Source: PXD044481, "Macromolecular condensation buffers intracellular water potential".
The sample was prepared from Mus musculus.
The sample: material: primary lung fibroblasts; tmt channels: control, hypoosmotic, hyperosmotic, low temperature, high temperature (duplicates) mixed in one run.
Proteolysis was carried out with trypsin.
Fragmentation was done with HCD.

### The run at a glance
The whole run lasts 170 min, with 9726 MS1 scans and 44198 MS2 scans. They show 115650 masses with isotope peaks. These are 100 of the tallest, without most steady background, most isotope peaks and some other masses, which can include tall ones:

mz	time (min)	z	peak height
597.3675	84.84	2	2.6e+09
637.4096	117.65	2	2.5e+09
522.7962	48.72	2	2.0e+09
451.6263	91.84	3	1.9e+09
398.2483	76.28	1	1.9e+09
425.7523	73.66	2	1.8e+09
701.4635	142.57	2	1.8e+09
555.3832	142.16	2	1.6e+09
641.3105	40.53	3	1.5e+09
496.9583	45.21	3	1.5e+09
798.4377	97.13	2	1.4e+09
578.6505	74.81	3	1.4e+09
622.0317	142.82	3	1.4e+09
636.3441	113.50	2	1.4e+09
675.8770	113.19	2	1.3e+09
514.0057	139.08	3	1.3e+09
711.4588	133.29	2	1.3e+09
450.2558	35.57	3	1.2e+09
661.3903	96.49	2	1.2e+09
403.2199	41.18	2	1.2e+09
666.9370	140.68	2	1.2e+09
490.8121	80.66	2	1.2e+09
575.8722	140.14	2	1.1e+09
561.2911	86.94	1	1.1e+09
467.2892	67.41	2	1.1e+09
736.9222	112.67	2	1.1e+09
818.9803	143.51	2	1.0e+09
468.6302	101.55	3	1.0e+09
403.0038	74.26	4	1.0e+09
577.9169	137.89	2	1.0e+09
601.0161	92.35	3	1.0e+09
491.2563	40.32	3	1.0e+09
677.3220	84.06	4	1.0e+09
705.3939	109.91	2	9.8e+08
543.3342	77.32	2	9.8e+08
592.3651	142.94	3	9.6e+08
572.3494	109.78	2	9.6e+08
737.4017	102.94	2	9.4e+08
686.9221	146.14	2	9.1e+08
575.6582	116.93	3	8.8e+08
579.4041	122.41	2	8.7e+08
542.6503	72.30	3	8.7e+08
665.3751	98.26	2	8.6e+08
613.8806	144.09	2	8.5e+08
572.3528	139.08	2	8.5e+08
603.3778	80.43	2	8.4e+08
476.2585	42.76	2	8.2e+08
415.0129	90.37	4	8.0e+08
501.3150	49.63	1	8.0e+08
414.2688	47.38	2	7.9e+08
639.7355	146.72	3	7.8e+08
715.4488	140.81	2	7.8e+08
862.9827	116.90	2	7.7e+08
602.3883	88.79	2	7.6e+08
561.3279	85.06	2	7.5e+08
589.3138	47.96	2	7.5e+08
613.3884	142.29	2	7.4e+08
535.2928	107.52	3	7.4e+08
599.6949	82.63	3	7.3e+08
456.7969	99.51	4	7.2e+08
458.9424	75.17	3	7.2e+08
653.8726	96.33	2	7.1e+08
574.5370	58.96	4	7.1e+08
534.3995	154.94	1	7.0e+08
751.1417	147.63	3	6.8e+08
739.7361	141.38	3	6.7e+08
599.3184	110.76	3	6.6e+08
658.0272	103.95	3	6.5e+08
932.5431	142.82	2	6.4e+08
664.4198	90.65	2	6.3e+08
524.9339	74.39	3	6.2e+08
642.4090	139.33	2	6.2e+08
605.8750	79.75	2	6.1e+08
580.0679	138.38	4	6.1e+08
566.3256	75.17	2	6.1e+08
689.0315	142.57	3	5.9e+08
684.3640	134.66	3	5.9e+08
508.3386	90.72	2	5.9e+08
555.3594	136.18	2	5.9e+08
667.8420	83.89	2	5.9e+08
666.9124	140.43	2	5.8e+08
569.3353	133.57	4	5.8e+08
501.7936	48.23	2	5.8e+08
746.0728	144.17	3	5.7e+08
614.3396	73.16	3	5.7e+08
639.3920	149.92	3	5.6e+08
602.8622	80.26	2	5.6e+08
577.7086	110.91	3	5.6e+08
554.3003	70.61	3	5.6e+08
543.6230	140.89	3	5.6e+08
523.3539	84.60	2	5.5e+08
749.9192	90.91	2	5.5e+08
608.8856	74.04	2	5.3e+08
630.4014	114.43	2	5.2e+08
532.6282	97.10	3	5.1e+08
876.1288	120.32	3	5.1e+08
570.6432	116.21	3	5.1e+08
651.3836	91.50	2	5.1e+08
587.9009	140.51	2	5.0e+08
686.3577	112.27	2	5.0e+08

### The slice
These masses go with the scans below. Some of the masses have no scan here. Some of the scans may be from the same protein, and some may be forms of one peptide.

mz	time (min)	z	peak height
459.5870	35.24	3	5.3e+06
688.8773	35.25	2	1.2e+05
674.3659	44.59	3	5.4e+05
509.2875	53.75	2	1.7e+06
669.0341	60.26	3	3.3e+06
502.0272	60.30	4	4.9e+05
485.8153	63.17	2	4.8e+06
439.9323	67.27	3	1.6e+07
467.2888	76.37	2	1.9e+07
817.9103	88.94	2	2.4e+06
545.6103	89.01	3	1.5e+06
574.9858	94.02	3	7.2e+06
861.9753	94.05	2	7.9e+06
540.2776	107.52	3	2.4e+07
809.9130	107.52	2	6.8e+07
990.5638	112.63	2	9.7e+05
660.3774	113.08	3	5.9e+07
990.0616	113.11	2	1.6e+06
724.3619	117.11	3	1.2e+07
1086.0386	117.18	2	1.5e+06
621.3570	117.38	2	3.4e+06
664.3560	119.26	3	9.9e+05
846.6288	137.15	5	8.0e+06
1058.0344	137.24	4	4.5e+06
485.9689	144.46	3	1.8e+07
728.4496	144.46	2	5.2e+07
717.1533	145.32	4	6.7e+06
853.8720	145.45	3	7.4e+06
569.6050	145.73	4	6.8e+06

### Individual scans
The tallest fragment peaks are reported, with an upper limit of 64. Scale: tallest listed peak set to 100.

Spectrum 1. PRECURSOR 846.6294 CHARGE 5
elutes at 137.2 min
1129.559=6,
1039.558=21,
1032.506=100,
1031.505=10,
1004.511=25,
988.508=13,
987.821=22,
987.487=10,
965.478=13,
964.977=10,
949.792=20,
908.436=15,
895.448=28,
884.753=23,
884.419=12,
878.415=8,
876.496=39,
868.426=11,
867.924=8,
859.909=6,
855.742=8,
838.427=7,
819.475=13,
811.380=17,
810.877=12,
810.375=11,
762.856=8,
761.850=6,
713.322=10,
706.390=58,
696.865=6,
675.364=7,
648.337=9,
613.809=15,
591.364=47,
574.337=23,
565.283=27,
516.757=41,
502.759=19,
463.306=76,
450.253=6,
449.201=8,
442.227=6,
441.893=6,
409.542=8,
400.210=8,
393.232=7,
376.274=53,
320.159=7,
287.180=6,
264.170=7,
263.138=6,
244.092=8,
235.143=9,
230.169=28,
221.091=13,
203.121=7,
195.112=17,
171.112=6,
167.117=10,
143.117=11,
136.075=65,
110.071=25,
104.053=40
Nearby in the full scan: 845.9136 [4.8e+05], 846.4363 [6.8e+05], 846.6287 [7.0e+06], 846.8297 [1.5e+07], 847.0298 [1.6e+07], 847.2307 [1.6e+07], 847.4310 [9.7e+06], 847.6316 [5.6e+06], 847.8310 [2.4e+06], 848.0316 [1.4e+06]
Labelled peaks: y1 +K[TMT6plex] at 376.274 | y2 +S at 463.306 | y3 +Q at 591.364 | y4 +D at 706.390 | y5 +L at 819.475 | y6 +G at 876.496 | y7 +Y at 1039.558 | b1 +[TMT6plex]-Y at 393.232 | b2 +G at 450.253 | b4 +PQ at 675.364 | b5 +Y at 838.427 | b6 +G at 895.448 | b7 +H at 1032.506 | b7++ at 516.757 | b8 +P at 1129.559 | b8++ at 565.283 | b9++ +P at 613.809 | b23+++ at 884.419 | b25+++ +PV at 949.792 | b26+++ +L at 987.487 | y3-NH3 at 574.337 | y3-H2O++ at 287.180 | b6-NH3 at 878.415 | a7 at 1004.511 | int GL-CO at 143.117 | int PP-CO at 167.117 | int GL at 171.112 | int PP at 195.112 | int YG at 221.091 | int VY-CO at 235.143 | int DQ at 244.092 | int VY at 263.138 | int VYG at 320.159 | int YGLD at 449.201 | M immonium at 104.053 | H immonium at 110.071 | Y immonium at 136.075 | intact tag at 230.169 | b23+++ M+1 at 884.753 | b26+++ M+1 at 987.821
Proposed peptide: [TMT6plex]-YGPQYGHPPPPPPPPDYGPHADSPVLMVYGLDQSK[TMT6plex] [99%]
Protein: Heterogeneous nuclear ribonucleoprotein L (Hnrnpl, Q8R081)

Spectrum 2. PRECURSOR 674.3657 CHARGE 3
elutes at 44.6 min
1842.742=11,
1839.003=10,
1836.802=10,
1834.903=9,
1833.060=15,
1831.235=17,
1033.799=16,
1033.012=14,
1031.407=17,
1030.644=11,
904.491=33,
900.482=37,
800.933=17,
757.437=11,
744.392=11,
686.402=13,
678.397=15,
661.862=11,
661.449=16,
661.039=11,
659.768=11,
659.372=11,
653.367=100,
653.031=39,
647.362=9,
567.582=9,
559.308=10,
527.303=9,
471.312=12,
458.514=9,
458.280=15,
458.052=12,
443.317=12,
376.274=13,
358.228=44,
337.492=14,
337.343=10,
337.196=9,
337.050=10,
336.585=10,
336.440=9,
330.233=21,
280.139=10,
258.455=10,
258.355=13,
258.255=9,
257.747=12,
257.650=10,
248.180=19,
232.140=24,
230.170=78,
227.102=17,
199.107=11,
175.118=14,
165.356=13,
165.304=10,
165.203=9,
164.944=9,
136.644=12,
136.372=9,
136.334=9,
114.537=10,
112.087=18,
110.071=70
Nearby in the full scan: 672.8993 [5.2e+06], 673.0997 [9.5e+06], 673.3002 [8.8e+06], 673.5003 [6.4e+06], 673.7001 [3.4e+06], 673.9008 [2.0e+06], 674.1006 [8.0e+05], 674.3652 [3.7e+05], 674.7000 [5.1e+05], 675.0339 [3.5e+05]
Labelled peaks: y1 +K[TMT6plex] at 376.274 | y5 at 678.397 | b1 +[TMT6plex]-Q at 358.228 | b2 +L at 471.312 | b5 +GAS at 686.402 | b6 +A at 757.437 | a1 at 330.233 | a2 at 443.317 | prec-CH4SO+++ at 653.031 | R-NH3 immonium at 112.087 | intact tag at 230.170
Proposed peptide: [TMT6plex]-QLGASAM[Oxidation]GRPEGSSAK[TMT6plex] [99%]
Protein: Tetratricopeptide repeat protein 39B (Ttc39b, Q8BYY4)

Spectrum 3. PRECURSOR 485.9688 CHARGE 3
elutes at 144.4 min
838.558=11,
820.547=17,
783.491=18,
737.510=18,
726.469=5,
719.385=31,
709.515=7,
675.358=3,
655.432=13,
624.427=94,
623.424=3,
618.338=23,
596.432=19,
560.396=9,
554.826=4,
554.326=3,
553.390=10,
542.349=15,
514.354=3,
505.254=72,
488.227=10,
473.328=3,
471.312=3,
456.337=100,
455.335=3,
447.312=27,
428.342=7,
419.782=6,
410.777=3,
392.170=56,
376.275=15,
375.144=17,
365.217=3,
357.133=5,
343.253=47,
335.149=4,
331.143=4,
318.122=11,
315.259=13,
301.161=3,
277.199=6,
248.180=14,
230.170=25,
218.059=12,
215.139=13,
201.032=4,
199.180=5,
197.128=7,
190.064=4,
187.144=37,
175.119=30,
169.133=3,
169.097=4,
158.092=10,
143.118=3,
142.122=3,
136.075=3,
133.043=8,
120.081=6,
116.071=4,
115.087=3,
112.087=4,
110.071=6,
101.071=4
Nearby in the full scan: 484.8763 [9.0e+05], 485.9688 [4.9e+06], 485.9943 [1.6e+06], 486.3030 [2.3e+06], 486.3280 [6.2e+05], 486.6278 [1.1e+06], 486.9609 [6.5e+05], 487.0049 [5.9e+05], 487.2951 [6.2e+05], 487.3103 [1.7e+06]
Labelled peaks: y1 +R at 175.119 | y2 +C[Carbamidomethyl] at 335.149 | y3 +G at 392.170 | y4 +L at 505.254 | y5 +I at 618.338 | y6 +T at 719.385 | b1 +[TMT6plex]-L at 343.253 | b2 +L at 456.337 | b3 +P at 553.390 | b4 +A at 624.427 | b5 +I at 737.510 | b6 +T at 838.558 | y1-NH3 at 158.092 | y2-NH3 at 318.122 | y3-NH3 at 375.144 | y4-NH3 at 488.227 | y5-NH3++ at 301.161 | b6-H2O at 820.547 | a1 at 315.259 | a2 at 428.342 | a4 at 596.432 | a5 at 709.515 | int PA at 169.097 | int IT-CO at 187.144 | int GC[Carbamidomethyl]-CO at 190.064 | int IT-H2O at 197.128 | int IT at 215.139 | int GC[Carbamidomethyl] at 218.059 | int LGC[Carbamidomethyl] at 331.143 | R-NH3 immonium at 112.087 | C(cam) immonium at 133.043 | intact tag at 230.170
Proposed peptide: [TMT6plex]-LLPAITILGC[Carbamidomethyl]R [99%]
Protein: Mannose-1-phosphate guanylyltransferase regulatory subunit alpha (Gmppa, Q922H4)

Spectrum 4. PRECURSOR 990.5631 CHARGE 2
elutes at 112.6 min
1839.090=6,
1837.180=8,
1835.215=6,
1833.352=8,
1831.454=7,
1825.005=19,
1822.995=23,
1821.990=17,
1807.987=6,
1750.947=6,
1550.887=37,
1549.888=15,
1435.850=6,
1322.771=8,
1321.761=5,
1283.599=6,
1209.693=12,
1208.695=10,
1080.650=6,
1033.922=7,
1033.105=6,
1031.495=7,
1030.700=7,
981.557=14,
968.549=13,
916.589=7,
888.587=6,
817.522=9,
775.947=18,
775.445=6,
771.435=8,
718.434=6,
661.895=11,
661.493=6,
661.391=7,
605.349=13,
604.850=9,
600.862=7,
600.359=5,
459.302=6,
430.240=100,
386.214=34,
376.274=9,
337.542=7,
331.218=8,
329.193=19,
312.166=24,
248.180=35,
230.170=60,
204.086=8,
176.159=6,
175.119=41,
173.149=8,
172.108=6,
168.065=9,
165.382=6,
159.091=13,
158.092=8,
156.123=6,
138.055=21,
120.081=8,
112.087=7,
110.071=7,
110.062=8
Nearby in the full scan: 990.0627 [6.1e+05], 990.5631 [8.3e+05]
Labelled peaks: y1 +R at 175.119 | y3 +PG at 329.193 | y4 +T at 430.240 | y7 +LLD at 771.435 | b1 +[TMT6plex]-T at 331.218 | b3 +K[TMT6plex]E at 817.522 | b4 +V at 916.589 | b6 +YE at 1208.695 | b6++ at 604.850 | b7++ +L at 661.391 | b9 +LD at 1549.888 | b9++ at 775.445 | y1-NH3 at 158.092 | y3-NH3 at 312.166 | a4 at 888.587 | prec-NH3++ at 981.557 | R-NH3 immonium at 112.087 | intact tag at 230.170 | b6++ M+1 at 605.349 | b7++ M+1 at 661.895 | b9++ M+1 at 775.947 | b6 M+1 at 1209.693 | b9 M+1 at 1550.887
Proposed peptide: [TMT6plex]-TK[TMT6plex]EVYELLDTPGR via the M+1 peak [99%]
Protein: Bifunctional phosphoribosylaminoimidazole carboxylase/phosphoribosylaminoimidazole succinocarboxamide synthetase (Paics, Q9DCL9)

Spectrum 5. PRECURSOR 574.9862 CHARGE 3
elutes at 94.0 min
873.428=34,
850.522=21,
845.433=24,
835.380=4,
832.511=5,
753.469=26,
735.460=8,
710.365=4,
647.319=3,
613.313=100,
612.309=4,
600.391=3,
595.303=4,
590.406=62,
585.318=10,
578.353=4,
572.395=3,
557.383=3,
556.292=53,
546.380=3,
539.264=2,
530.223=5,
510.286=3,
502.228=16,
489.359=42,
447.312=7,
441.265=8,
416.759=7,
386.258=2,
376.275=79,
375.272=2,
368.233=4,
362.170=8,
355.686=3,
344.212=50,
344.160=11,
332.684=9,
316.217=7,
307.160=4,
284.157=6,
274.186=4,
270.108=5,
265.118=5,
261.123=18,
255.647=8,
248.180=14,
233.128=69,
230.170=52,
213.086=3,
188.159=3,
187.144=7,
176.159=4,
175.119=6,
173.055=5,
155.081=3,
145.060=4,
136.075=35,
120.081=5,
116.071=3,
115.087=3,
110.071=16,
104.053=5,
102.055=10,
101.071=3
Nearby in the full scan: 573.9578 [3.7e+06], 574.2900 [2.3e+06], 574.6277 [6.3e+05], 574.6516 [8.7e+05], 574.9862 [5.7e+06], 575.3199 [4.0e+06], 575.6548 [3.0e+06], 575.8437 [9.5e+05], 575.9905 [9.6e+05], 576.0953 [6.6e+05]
Labelled peaks: y1 +K[TMT6plex] at 376.275 | y2 +L at 489.359 | y3 +T at 590.406 | y4 +Y at 753.469 | y5 +P at 850.522 | b1 +[TMT6plex]-N at 344.212 | b2 +P at 441.265 | b3 +N[Deamidated] at 556.292 | b4 +G at 613.313 | b5 +P at 710.365 | b6 +Y at 873.428 | y3-H2O at 572.395 | y4-H2O at 735.460 | y4-H2O++ at 368.233 | y5-H2O at 832.511 | y5-H2O++ at 416.759 | b3-NH3 at 539.264 | b4-H2O at 595.303 | a1 at 316.217 | a4 at 585.318 | a6 at 845.433 | int N[Deamidated]G-CO at 145.060 | int GP at 155.081 | int N[Deamidated]G at 173.055 | int PN[Deamidated] at 213.086 | int PY-CO at 233.128 | int PY at 261.123 | int YT at 265.118 | int PN[Deamidated]G at 270.108 | int PYT-H2O at 344.160 | int PYT at 362.170 | int PN[Deamidated]GPY at 530.223 | Y immonium at 136.075 | intact tag at 230.170
Proposed peptide: [TMT6plex]-NPN[Deamidated]GPYPYTLK[TMT6plex] [99%]
Protein: Heterogeneous nuclear ribonucleoprotein L (Hnrnpl, Q8R081)

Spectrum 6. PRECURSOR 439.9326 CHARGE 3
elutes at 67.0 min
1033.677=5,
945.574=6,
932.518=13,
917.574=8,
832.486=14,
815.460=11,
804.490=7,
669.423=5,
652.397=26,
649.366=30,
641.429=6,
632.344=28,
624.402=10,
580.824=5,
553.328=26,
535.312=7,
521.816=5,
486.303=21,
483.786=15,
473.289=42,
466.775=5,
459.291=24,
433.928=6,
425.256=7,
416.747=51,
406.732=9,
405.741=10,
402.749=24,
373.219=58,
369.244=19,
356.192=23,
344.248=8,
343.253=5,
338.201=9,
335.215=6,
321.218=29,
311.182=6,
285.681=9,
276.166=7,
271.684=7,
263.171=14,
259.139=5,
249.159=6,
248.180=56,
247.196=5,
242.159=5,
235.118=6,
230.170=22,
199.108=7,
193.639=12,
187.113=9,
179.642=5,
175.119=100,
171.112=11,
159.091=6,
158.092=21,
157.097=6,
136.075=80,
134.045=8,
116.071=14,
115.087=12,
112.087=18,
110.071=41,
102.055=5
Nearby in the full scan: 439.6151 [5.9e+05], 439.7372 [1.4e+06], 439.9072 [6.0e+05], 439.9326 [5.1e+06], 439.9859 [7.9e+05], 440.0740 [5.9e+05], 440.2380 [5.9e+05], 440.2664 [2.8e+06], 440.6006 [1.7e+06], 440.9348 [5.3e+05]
Labelled peaks: y1 +R at 175.119 | y2 +T at 276.166 | y3 +P at 373.219 | y3++ at 187.113 | y4 +L at 486.303 | y5 +Y at 649.366 | y8 +PSV at 932.518 | b1++ +[TMT6plex]-R at 193.639 | b3++ +PS at 285.681 | b4 +V at 669.423 | b4++ at 335.215 | b5 +Y at 832.486 | b5++ at 416.747 | b6 +L at 945.574 | b6++ at 473.289 | b7++ +P at 521.816 | y1-NH3 at 158.092 | y2-NH3 at 259.139 | y3-NH3 at 356.192 | y5-NH3 at 632.344 | b3-NH3 at 553.328 | b4-NH3 at 652.397 | b5-NH3 at 815.460 | a4 at 641.429 | a5 at 804.490 | a6 at 917.574 | prec-H2O+++ at 433.928 | int PT-CO at 171.112 | int PT at 199.108 | R-NH3 immonium at 112.087 | Y immonium at 136.075 | intact tag at 230.170
Proposed peptide: [TMT6plex]-RPSVYLPTR [99%]
Protein: DET1- and DDB1-associated protein 1 (Dda1, Q9D9Z5)

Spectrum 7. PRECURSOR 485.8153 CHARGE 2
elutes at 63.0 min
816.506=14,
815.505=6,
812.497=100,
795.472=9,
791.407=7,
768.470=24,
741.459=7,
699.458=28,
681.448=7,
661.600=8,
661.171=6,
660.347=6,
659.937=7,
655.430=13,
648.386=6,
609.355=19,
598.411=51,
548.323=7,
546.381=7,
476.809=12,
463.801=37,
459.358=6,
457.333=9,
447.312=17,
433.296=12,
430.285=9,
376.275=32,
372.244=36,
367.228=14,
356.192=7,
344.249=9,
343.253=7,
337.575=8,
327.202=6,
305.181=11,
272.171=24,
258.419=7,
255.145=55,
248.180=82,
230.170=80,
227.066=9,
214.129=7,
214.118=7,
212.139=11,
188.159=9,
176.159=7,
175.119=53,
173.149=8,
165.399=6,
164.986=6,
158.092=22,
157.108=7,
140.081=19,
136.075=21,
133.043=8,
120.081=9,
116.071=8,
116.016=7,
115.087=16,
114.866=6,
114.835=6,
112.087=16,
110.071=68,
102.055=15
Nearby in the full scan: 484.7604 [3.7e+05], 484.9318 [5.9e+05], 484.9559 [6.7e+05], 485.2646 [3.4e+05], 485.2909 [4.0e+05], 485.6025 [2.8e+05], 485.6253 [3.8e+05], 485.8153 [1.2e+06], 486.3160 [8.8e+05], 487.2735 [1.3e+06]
Labelled peaks: none made
Proposed peptide: no peptide assigned

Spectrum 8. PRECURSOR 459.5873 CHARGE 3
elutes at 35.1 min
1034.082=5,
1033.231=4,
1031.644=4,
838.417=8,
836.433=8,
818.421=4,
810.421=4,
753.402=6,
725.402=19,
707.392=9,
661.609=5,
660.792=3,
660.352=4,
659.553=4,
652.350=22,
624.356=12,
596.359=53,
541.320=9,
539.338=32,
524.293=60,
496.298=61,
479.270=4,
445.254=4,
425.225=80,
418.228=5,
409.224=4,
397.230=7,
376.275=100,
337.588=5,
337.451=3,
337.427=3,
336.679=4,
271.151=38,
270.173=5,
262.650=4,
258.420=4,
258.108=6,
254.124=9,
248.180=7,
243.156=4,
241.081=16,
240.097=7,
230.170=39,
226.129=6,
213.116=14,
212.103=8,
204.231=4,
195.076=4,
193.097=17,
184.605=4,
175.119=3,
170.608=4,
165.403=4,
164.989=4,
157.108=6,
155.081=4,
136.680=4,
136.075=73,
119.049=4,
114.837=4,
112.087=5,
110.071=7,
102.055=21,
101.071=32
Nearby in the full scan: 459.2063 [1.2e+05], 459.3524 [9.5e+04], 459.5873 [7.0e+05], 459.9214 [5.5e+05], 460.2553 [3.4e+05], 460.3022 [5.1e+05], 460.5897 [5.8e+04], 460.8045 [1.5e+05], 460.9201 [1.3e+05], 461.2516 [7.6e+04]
Labelled peaks: y1 +K[TMT6plex] at 376.275 | y2 +Y at 539.338 | y2++ at 270.173 | y3 +G at 596.359 | y4 +E at 725.402 | b2 +RN at 271.151 | b3++ +P at 184.605 | b4 +G at 425.225 | b4++ at 213.116 | b5 +V at 524.293 | b5++ at 262.650 | b6 +Q at 652.350 | b8 +EG at 838.417 | y4-H2O at 707.392 | y5-NH3 at 836.433 | y5-H2O++ at 418.228 | b2-NH3 at 254.124 | a2 at 243.156 | a4 at 397.230 | a5 at 496.298 | a6 at 624.356 | a8 at 810.421 | int PG at 155.081 | int NP at 212.103 | int QE-H2O at 240.097 | int QE at 258.108 | Q immonium at 101.071 | E immonium at 102.055 | R-NH3 immonium at 112.087 | Y immonium at 136.075 | intact tag at 230.170
Proposed peptide: RNPGVQEGYK[TMT6plex] [99%]
Protein: Bifunctional phosphoribosylaminoimidazole carboxylase/phosphoribosylaminoimidazole succinocarboxamide synthetase (Paics, Q9DCL9)

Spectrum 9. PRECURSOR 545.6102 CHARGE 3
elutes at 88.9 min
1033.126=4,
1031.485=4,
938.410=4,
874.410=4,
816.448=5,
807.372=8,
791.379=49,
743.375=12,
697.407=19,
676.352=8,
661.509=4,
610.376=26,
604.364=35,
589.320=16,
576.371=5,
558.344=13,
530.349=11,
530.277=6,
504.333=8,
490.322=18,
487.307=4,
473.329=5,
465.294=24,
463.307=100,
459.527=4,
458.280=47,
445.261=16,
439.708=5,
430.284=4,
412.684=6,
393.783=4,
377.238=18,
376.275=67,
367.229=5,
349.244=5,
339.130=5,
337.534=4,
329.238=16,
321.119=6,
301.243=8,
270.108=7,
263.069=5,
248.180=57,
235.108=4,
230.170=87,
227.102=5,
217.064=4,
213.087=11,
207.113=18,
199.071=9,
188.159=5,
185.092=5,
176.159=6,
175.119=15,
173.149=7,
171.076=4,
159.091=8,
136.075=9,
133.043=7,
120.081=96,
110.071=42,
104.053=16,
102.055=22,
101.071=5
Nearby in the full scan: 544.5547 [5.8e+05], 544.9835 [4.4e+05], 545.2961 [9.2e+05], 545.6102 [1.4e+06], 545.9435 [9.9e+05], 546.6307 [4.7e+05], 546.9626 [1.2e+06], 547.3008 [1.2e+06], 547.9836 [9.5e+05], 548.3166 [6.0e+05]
Labelled peaks: y1 +K[TMT6plex] at 376.275 | y2 +S at 463.307 | y3 +F at 610.376 | y4 +S at 697.407 | b1 +[TMT6plex]-V at 329.238 | b2 +E at 458.280 | b3 +M at 589.320 | b4 +S at 676.352 | b5 +D at 791.379 | b6 +M[Oxidation] at 938.410 | b6-CH4SO at 874.410 | a1 at 301.243 | a2 at 430.284 | int SF-CO at 207.113 | int SF at 235.108 | int DM[Oxidation] at 263.069 | E immonium at 102.055 | M immonium at 104.053 | F immonium at 120.081 | intact tag at 230.170
Proposed peptide: [TMT6plex]-VEMSDM[Oxidation]SFSK[TMT6plex] [99%]
Protein: Beta-2-microglobulin (B2m, P01887)

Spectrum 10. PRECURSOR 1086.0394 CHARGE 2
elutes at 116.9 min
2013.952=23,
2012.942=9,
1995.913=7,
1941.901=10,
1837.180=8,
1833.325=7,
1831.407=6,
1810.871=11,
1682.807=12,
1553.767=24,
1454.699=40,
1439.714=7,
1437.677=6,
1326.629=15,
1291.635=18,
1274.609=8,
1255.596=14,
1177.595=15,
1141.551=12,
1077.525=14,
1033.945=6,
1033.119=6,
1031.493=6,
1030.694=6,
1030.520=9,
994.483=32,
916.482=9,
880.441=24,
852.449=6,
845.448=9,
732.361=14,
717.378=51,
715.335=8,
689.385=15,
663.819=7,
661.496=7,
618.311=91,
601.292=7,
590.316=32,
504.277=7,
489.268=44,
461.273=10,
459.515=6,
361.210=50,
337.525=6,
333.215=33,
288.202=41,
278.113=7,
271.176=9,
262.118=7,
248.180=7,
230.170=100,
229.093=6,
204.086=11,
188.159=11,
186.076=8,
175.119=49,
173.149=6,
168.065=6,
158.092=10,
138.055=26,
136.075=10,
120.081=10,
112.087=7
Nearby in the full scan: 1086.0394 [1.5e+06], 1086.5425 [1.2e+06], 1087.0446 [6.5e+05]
Labelled peaks: y1 +R at 175.119 | y2 +I at 288.202 | y4 +SE at 504.277 | y6 +NN at 732.361 | y7 +I at 845.448 | y8 +A at 916.482 | y9 +N at 1030.520 | y10 +F at 1177.595 | y11 +N at 1291.635 | y12 +Y at 1454.699 | y14 +EV at 1682.807 | y15 +Q at 1810.871 | b1 +[TMT6plex]-M at 361.210 | b2 +Q at 489.268 | b3 +E at 618.311 | b4 +V at 717.378 | b5 +Y at 880.441 | b6 +N at 994.483 | b7 +F at 1141.551 | b8 +N at 1255.596 | b9 +A at 1326.629 | b10 +I at 1439.714 | b11 +N at 1553.767 | y1-NH3 at 158.092 | y2-NH3 at 271.176 | y6-NH3 at 715.335 | y11-NH3 at 1274.609 | y12-NH3 at 1437.677 | a1 at 333.215 | a2 at 461.273 | a3 at 590.316 | a4 at 689.385 | a5 at 852.449 | prec-NH3++ at 1077.525 | int NN at 229.093 | int NF at 262.118 | int YN at 278.113 | R-NH3 immonium at 112.087 | F immonium at 120.081 | Y immonium at 136.075 | intact tag at 230.170
Proposed peptide: [TMT6plex]-MQEVYNFNAINNSEIR [99%]
Protein: Leukotriene A-4 hydrolase (Lta4h, P24527)

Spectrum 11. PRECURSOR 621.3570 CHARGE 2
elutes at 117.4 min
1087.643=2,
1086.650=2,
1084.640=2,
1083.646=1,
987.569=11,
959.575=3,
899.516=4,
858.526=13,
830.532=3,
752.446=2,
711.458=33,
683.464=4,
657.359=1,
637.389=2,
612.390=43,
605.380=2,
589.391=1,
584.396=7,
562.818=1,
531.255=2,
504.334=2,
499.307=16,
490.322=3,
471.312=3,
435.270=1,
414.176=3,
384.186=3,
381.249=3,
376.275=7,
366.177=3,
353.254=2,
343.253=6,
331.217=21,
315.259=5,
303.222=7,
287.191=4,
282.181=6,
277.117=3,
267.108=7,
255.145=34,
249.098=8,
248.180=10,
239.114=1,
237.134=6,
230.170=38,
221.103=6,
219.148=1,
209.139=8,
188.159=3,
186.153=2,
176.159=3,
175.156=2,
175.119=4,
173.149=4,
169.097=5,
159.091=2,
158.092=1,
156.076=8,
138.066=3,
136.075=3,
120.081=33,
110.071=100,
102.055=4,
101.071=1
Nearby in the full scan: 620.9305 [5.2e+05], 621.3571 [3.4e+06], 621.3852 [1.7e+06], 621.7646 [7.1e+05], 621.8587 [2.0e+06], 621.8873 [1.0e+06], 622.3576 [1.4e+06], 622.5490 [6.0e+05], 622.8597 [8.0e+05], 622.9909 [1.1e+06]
Labelled peaks: y2 +HV at 255.145 | y3 +E at 384.186 | y4 +F at 531.255 | b1 +[TMT6plex]-T at 331.217 | b3 +PA at 499.307 | b4 +L at 612.390 | b5 +V at 711.458 | b6 +F at 858.526 | b7 +E at 987.569 | b8++ +H at 562.818 | y2-H2O at 237.134 | y3-H2O at 366.177 | a1 at 303.222 | a3 at 471.312 | a4 at 584.396 | a5 at 683.464 | a6 at 830.532 | a7 at 959.575 | int PA at 169.097 | int EH-CO at 239.114 | int EH-H2O at 249.098 | int EH at 267.108 | int FE at 277.117 | int PAL at 282.181 | int PALV at 381.249 | int FEH at 414.176 | int PALVFE at 657.359 | E immonium at 102.055 | H immonium at 110.071 | F immonium at 120.081 | intact tag at 230.170
Proposed peptide: [TMT6plex]-TPALVFEHV [99%]
Protein: Casein kinase II subunit alpha (Csnk2a1, Q60737)

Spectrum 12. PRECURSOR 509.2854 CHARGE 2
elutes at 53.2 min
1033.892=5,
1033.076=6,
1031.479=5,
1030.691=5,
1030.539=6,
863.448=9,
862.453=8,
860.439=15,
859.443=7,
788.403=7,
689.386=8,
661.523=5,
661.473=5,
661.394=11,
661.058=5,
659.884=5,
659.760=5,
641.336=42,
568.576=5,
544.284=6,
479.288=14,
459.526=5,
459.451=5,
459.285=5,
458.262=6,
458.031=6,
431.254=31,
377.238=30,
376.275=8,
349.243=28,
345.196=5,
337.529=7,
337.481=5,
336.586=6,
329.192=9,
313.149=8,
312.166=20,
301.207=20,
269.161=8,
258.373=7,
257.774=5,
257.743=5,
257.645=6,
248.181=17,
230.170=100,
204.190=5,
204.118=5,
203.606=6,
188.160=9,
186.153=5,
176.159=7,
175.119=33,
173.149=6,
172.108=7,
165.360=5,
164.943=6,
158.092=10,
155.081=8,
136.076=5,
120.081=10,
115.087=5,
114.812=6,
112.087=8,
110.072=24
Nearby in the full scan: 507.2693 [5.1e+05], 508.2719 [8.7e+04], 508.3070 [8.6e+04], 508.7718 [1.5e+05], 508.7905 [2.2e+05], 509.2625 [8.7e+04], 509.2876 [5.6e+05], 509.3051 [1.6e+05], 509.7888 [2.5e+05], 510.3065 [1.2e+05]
Labelled peaks: y1 +R at 175.119 | y3 +PG at 329.192 | y6 +GGT at 544.284 | y7 +P at 641.336 | b1 +[TMT6plex]-F at 377.238 | b5 at 689.386 | y1-NH3 at 158.092 | y3-NH3 at 312.166 | a1 at 349.243 | int PGGT at 313.149 | R-NH3 immonium at 112.087 | F immonium at 120.081 | intact tag at 230.170
Proposed peptide: [TMT6plex]-FPGGTPGR [95%]
Protein: DnaJ homolog subfamily C member 1 (Dnajc1, Q61712)

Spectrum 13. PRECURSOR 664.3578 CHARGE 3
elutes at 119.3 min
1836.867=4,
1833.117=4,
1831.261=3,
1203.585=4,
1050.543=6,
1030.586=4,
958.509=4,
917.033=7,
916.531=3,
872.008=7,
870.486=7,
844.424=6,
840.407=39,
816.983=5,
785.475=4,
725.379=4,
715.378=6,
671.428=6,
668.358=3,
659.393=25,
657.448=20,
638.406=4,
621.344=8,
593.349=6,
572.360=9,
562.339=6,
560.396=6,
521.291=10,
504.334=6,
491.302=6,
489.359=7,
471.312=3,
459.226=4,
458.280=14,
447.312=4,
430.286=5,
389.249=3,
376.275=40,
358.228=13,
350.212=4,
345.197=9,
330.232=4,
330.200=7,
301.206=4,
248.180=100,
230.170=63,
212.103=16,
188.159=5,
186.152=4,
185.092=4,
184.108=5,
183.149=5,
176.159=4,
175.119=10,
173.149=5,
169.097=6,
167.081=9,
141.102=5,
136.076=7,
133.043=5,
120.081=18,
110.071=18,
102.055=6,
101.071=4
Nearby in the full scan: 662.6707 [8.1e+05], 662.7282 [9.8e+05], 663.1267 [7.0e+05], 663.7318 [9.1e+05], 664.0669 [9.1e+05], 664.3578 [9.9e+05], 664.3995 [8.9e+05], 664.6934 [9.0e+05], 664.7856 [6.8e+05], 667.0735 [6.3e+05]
Labelled peaks: y1 +K[TMT6plex] at 376.275 | y2 +D at 491.302 | y3 +A at 562.339 | y4 +P at 659.393 | y4++ at 330.200 | y6 +PN at 870.486 | b1 +[TMT6plex]-A at 301.206 | b2 +G at 358.228 | b3 +Y at 521.291 | b4 +F at 668.358 | b5 +G at 725.379 | b6 +D at 840.407 | b8 +PL at 1050.543 | a2 at 330.232 | F immonium at 120.081 | Y immonium at 136.076 | intact tag at 230.170
Proposed peptide: [TMT6plex]-AGYFGDPLAPNPADK[TMT6plex] [99%]
Protein: Laminin subunit gamma-2 (Lamc2, Q61092)

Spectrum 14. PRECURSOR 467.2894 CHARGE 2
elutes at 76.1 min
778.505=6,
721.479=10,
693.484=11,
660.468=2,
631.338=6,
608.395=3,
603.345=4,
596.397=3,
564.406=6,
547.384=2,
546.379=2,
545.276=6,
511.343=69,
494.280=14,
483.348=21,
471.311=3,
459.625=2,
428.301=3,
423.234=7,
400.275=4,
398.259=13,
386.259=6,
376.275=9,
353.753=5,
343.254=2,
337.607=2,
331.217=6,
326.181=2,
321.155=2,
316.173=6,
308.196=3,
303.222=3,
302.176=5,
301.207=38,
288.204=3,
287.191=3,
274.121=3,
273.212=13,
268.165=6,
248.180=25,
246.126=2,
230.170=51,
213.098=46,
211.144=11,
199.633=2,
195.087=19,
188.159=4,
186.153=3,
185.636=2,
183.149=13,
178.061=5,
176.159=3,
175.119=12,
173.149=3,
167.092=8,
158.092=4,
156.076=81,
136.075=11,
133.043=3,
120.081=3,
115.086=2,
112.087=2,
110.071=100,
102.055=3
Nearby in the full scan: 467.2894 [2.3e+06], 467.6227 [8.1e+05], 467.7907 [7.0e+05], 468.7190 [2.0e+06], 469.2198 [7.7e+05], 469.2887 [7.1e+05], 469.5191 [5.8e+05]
Labelled peaks: y1 +H at 156.076 | y2 +G at 213.098 | y3 +L at 326.181 | y4 +P at 423.234 | b1 +[TMT6plex]-A at 301.207 | b2 +P at 398.259 | b3 +L at 511.343 | b4 +P at 608.395 | b5 +L at 721.479 | b6 +G at 778.505 | y2-H2O at 195.087 | a1 at 273.212 | a3 at 483.348 | a5 at 693.484 | int PL-CO at 183.149 | int PL at 211.144 | int PLG at 268.165 | int PLP at 308.196 | H immonium at 110.071 | intact tag at 230.170
Proposed peptide: [TMT6plex]-APLPLGH [98%]
Protein: Leukotriene A-4 hydrolase (Lta4h, P24527)

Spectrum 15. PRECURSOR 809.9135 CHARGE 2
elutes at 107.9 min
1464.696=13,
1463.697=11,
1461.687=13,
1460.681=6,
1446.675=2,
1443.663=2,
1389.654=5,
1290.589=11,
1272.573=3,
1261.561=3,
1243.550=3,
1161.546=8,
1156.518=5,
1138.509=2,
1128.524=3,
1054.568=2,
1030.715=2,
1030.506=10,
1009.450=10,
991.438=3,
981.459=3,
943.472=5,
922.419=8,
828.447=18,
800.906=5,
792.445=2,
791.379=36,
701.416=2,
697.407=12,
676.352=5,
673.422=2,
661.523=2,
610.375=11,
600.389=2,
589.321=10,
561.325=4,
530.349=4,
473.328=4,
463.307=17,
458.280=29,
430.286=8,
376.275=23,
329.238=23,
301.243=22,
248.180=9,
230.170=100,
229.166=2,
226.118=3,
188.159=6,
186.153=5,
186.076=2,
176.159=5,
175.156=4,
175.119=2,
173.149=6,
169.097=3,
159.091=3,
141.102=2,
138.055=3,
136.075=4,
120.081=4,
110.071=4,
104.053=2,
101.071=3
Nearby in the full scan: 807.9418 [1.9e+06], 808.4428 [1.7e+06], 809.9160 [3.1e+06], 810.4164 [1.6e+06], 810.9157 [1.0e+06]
Against scan 9, this peptide measures about 16.00 Da lighter. Shared peaks include scan 9's b2, b3, b4, b5, y1, y2, y3 and y4. Shifted by that mass: that scan's b6 to 922.419.
Labelled peaks: y1 +K[TMT6plex] at 376.275 | y2 +S at 463.307 | y3 +F at 610.375 | y4 +S at 697.407 | y5 +M at 828.447 | y6 +D at 943.472 | y7 +S at 1030.506 | y8 +M at 1161.546 | y9 +E at 1290.589 | b1 +[TMT6plex]-V at 329.238 | b2 +E at 458.280 | b3 +M at 589.321 | b4 +S at 676.352 | b5 +D at 791.379 | b6 +M at 922.419 | b7 +S at 1009.450 | b8 +F at 1156.518 | b9 +S at 1243.550 | y9-H2O at 1272.573 | b7-H2O at 991.438 | b8-H2O at 1138.509 | a1 at 301.243 | a2 at 430.286 | a3 at 561.325 | a7 at 981.459 | a8 at 1128.524 | prec-H2O++ at 800.906 | M immonium at 104.053 | F immonium at 120.081 | intact tag at 230.170
Proposed peptide: [TMT6plex]-VEMSDMSFSK[TMT6plex] [99%]
Protein: Beta-2-microglobulin (B2m, P01887)

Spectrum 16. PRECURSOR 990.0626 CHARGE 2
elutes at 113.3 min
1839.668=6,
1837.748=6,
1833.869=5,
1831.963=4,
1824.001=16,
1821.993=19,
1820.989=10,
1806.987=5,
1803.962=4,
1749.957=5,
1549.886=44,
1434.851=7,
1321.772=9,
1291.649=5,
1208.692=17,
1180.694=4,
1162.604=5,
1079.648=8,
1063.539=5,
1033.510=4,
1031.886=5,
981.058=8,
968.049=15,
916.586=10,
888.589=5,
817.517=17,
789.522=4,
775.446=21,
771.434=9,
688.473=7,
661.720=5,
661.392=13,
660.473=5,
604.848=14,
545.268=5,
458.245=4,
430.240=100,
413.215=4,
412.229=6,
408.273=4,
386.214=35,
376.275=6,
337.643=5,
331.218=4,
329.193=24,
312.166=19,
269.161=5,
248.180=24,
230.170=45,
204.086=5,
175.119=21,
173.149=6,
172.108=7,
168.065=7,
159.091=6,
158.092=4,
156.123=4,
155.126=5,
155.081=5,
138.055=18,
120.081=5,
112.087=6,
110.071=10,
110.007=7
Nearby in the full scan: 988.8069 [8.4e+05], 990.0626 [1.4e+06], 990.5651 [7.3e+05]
Labelled peaks: y1 +R at 175.119 | y3 +PG at 329.193 | y4 +T at 430.240 | y5 +D at 545.268 | y7 +LL at 771.434 | y9 +YE at 1063.539 | y10 +V at 1162.604 | y11 +E at 1291.649 | b1 +[TMT6plex]-T at 331.218 | b2 +K[TMT6plex] at 688.473 | b3 +E at 817.517 | b4 +V at 916.586 | b5 +Y at 1079.648 | b6 +E at 1208.692 | b6++ at 604.848 | b7 +L at 1321.772 | b7++ at 661.392 | b8 +L at 1434.851 | b9 +D at 1549.886 | b9++ at 775.446 | y1-NH3 at 158.092 | y3-NH3 at 312.166 | y4-H2O at 412.229 | y4-NH3 at 413.215 | a3 at 789.522 | a4 at 888.589 | a6 at 1180.694 | prec-H2O++ at 981.058 | int PG at 155.081 | R-NH3 immonium at 112.087 | intact tag at 230.170
Proposed peptide: [TMT6plex]-TK[TMT6plex]EVYELLDTPGR [99%]
Protein: Bifunctional phosphoribosylaminoimidazole carboxylase/phosphoribosylaminoimidazole succinocarboxamide synthetase (Paics, Q9DCL9)

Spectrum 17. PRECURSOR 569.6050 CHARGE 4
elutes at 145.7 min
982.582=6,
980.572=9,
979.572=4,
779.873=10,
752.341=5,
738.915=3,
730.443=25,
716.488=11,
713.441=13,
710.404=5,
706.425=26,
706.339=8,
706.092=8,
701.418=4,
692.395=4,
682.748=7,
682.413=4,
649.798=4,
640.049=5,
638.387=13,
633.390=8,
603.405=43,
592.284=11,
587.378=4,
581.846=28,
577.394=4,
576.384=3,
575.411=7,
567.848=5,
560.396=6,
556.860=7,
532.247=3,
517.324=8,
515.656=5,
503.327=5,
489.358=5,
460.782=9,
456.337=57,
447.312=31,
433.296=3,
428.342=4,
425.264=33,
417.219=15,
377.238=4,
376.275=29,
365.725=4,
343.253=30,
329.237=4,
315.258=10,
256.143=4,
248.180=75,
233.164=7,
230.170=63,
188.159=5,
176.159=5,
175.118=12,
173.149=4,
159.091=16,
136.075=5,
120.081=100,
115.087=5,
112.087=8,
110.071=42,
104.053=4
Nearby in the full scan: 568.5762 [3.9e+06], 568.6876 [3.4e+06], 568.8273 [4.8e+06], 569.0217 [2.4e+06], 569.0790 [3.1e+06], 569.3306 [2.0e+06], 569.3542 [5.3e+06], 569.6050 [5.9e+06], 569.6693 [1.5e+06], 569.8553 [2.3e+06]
Labelled peaks: y1 +K[TMT6plex] at 376.275 | y2 +A at 447.312 | y3 +W at 633.390 | y4 +P at 730.443 | y4++ at 365.725 | y7++ +LLR at 556.860 | y10++ +ALE at 713.441 | b1 +[TMT6plex]-F at 377.238 | b3++ +K[TMT6plex]D at 425.264 | b4++ +A at 460.782 | b5++ +L at 517.324 | b6++ +E at 581.846 | b7++ +L at 638.387 | b9+++ +LR at 515.656 | b2-H2O at 716.488 | R-NH3 immonium at 112.087 | F immonium at 120.081 | W immonium at 159.091 | intact tag at 230.170
Proposed peptide: [TMT6plex]-FK[TMT6plex]DALELLRPWAK[TMT6plex] via the M+1 peak [99%]
Protein: Tetratricopeptide repeat protein 39B (Ttc39b, Q8BYY4)

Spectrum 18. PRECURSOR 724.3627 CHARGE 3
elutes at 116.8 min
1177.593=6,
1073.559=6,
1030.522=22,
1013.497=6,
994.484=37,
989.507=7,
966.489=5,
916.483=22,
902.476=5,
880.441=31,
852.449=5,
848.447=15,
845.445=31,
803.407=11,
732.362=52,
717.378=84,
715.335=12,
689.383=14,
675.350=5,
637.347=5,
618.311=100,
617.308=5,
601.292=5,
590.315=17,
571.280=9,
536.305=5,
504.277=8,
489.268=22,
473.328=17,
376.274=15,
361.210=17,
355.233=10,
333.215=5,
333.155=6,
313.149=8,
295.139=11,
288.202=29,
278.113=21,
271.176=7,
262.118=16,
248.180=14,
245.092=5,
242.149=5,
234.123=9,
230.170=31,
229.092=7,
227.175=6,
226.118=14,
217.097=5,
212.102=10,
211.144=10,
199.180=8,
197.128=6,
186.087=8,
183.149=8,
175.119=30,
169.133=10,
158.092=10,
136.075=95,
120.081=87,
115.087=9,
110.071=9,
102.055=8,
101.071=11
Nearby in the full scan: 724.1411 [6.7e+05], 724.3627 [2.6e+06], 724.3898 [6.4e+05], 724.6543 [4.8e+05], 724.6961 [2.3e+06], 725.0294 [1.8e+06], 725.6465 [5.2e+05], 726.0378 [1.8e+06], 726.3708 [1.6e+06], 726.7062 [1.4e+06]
The same neutral mass as scan 10, in a different charge state and at about the same time. Shared peaks include scan 10's y1, y2, y4, y6, y7, y8, y9 and y10.
Labelled peaks: y1 +R at 175.119 | y2 +I at 288.202 | y4 +SE at 504.277 | y6 +NN at 732.362 | y7 +I at 845.445 | y8 +A at 916.483 | y9 +N at 1030.522 | y10 +F at 1177.593 | b1 +[TMT6plex]-M at 361.210 | b2 +Q at 489.268 | b3 +E at 618.311 | b4 +V at 717.378 | b5 +Y at 880.441 | b6 +N at 994.484 | y1-NH3 at 158.092 | y2-NH3 at 271.176 | y6-NH3 at 715.335 | y9-NH3 at 1013.497 | a1 at 333.215 | a3 at 590.315 | a4 at 689.383 | a5 at 852.449 | a6 at 966.489 | int NA at 186.087 | int NN at 229.092 | int NF-CO at 234.123 | int NF at 262.118 | int YN at 278.113 | int FNA at 333.155 | Q immonium at 101.071 | E immonium at 102.055 | F immonium at 120.081 | Y immonium at 136.075 | intact tag at 230.170
Proposed peptide: [TMT6plex]-MQEVYNFNAINNSEIR [99%]
Protein: Leukotriene A-4 hydrolase (Lta4h, P24527)

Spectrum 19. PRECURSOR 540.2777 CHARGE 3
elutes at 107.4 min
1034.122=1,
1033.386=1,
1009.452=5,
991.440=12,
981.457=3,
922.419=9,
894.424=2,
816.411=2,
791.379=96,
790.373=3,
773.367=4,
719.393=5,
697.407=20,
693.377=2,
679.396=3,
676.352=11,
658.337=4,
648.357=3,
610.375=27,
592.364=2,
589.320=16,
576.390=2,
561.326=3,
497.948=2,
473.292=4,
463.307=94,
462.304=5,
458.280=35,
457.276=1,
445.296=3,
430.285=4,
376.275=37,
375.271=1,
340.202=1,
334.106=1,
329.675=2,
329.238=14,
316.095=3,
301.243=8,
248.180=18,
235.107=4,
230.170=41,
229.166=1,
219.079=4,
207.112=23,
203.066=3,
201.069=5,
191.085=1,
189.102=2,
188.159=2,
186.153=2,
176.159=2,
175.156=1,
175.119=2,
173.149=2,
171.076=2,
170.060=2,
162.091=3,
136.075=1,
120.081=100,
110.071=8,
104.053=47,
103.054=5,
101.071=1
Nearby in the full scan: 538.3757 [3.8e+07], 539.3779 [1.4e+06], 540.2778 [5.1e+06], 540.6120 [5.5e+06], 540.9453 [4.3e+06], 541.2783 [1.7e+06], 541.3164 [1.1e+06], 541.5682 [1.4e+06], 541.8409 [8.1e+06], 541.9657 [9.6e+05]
The same neutral mass as scan 15, in a different charge state. Shared peaks include scan 15's b4, b5, b6, b7, y1, y2, y3 and y4.
Labelled peaks: y1 +K[TMT6plex] at 376.275 | y2 +S at 463.307 | y3 +F at 610.375 | y4 +S at 697.407 | b1 +[TMT6plex]-V at 329.238 | b2 +E at 458.280 | b3 +M at 589.320 | b4 +S at 676.352 | b5 +D at 791.379 | b6 +M at 922.419 | b7 +S at 1009.452 | y2-H2O at 445.296 | y3-H2O at 592.364 | y4-H2O at 679.396 | y4-H2O++ at 340.202 | b4-H2O at 658.337 | b5-H2O at 773.367 | b7-H2O at 991.440 | a1 at 301.243 | a2 at 430.285 | a3 at 561.326 | a4 at 648.357 | a6 at 894.424 | a7 at 981.457 | int MS-CO at 191.085 | int MS-H2O at 201.069 | int SD at 203.066 | int SF-CO at 207.112 | int MS at 219.079 | int SF at 235.107 | int MSD-H2O at 316.095 | int MSD at 334.106 | M immonium at 104.053 | F immonium at 120.081 | intact tag at 230.170
Proposed peptide: [TMT6plex]-VEMSDMSFSK[TMT6plex] [99%]
Protein: Beta-2-microglobulin (B2m, P01887)

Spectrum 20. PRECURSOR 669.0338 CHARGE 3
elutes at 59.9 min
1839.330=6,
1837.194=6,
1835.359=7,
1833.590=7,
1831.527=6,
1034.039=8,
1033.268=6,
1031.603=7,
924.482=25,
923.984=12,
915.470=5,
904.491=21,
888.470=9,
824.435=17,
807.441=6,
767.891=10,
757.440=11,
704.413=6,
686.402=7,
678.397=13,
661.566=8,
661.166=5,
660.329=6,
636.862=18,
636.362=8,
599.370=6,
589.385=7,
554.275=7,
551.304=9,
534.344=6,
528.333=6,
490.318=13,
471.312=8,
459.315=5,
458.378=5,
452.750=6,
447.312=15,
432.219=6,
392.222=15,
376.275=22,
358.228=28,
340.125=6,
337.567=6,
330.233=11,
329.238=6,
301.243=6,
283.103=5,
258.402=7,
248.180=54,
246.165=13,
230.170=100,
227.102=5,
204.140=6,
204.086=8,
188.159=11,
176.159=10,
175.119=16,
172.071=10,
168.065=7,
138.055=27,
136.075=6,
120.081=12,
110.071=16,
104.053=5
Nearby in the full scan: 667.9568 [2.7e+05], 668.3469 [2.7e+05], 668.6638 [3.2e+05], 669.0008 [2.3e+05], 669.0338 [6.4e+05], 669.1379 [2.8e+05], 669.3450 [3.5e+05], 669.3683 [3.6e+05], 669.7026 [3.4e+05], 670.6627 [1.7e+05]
Against scan 2, the neutral mass is about 16.00 Da lighter. Shared peaks include scan 2's b1, b2, b5, b6, y1 and y5.
Labelled peaks: y1 +K[TMT6plex] at 376.275 | y2 +A at 447.312 | y3 +S at 534.344 | y5 +GS at 678.397 | y6 +E at 807.441 | y7 +P at 904.491 | y7++ at 452.750 | y14++ at 767.891 | y15++ +L at 824.435 | b1 +[TMT6plex]-Q at 358.228 | b2 +L at 471.312 | b3 +G at 528.333 | b4 +A at 599.370 | b5 +S at 686.402 | b6 +A at 757.440 | b9++ +MGR at 551.304 | a1 at 330.233 | M immonium at 104.053 | intact tag at 230.170
Proposed peptide: [TMT6plex]-QLGASAMGRPEGSSAK[TMT6plex] [99%]
Protein: Tetratricopeptide repeat protein 39B (Ttc39b, Q8BYY4)

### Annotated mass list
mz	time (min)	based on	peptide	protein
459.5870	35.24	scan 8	RNPGVQEGYK[TMT6plex]	Paics
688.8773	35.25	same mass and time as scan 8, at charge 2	RNPGVQEGYK[TMT6plex]	Paics
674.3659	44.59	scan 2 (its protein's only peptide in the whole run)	[TMT6plex]-QLGASAM[Oxidation]GRPEGSSAK[TMT6plex]	Ttc39b (rests on one peptide)
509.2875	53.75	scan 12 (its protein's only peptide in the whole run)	[TMT6plex]-FPGGTPGR	Dnajc1 (rests on one peptide)
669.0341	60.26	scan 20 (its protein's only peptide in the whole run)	[TMT6plex]-QLGASAMGRPEGSSAK[TMT6plex]	Ttc39b (rests on one peptide)
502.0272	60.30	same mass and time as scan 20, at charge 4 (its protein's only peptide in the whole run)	[TMT6plex]-QLGASAMGRPEGSSAK[TMT6plex]	Ttc39b (rests on one peptide)
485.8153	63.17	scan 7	unassigned	-
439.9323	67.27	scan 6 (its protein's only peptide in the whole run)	[TMT6plex]-RPSVYLPTR	Dda1 (rests on one peptide)
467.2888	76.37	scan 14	[TMT6plex]-APLPLGH	Lta4h
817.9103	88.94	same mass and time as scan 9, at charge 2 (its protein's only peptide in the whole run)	[TMT6plex]-VEMSDM[Oxidation]SFSK[TMT6plex]	B2m (rests on one peptide)
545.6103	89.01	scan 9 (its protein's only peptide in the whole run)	[TMT6plex]-VEMSDM[Oxidation]SFSK[TMT6plex]	B2m (rests on one peptide)
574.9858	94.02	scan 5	[TMT6plex]-NPN[Deamidated]GPYPYTLK[TMT6plex]	Hnrnpl
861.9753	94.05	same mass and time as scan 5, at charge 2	[TMT6plex]-NPN[Deamidated]GPYPYTLK[TMT6plex]	Hnrnpl
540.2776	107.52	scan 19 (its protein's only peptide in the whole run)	[TMT6plex]-VEMSDMSFSK[TMT6plex]	B2m (rests on one peptide)
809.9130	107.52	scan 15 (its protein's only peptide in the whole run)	[TMT6plex]-VEMSDMSFSK[TMT6plex]	B2m (rests on one peptide)
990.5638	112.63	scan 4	[TMT6plex]-TK[TMT6plex]EVYELLDTPGR via the M+1 peak	Paics
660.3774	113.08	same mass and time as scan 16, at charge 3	[TMT6plex]-TK[TMT6plex]EVYELLDTPGR	Paics
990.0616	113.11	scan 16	[TMT6plex]-TK[TMT6plex]EVYELLDTPGR	Paics
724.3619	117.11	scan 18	[TMT6plex]-MQEVYNFNAINNSEIR	Lta4h
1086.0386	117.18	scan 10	[TMT6plex]-MQEVYNFNAINNSEIR	Lta4h
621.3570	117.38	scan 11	[TMT6plex]-TPALVFEHV	Csnk2a1
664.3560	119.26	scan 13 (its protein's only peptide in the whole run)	[TMT6plex]-AGYFGDPLAPNPADK[TMT6plex]	Lamc2 (rests on one peptide)
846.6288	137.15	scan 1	[TMT6plex]-YGPQYGHPPPPPPPPDYGPHADSPVLMVYGLDQSK[TMT6plex]	Hnrnpl
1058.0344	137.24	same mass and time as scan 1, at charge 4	[TMT6plex]-YGPQYGHPPPPPPPPDYGPHADSPVLMVYGLDQSK[TMT6plex]	Hnrnpl
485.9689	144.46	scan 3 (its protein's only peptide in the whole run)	[TMT6plex]-LLPAITILGC[Carbamidomethyl]R	Gmppa (rests on one peptide)
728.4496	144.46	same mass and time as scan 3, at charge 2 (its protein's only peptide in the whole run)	[TMT6plex]-LLPAITILGC[Carbamidomethyl]R	Gmppa (rests on one peptide)
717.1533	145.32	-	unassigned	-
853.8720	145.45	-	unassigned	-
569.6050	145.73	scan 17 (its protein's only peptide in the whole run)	[TMT6plex]-FK[TMT6plex]DALELLRPWAK[TMT6plex] via the M+1 peak	Ttc39b (rests on one peptide)

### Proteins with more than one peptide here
- Scans 1 and 5: 2 peptides of Heterogeneous nuclear ribonucleoprotein L (Hnrnpl, Q8R081). These scans cover residues 356-390 and 566-576 of its 586 residues.
- Scans 2, 17 and 20: 2 peptides of Tetratricopeptide repeat protein 39B (Ttc39b, Q8BYY4). These scans cover residues 49-64 and 86-98 of its 617 residues.
- Scans 4, 8 and 16: 2 peptides of Bifunctional phosphoribosylaminoimidazole carboxylase/phosphoribosylaminoimidazole succinocarboxamide synthetase (Paics, Q9DCL9). These scans cover residues 18-30 and 111-120 of its 425 residues.
- Scans 10, 14 and 18: 2 peptides of Leukotriene A-4 hydrolase (Lta4h, P24527). These scans cover residues 511-517 and 521-536 of its 611 residues.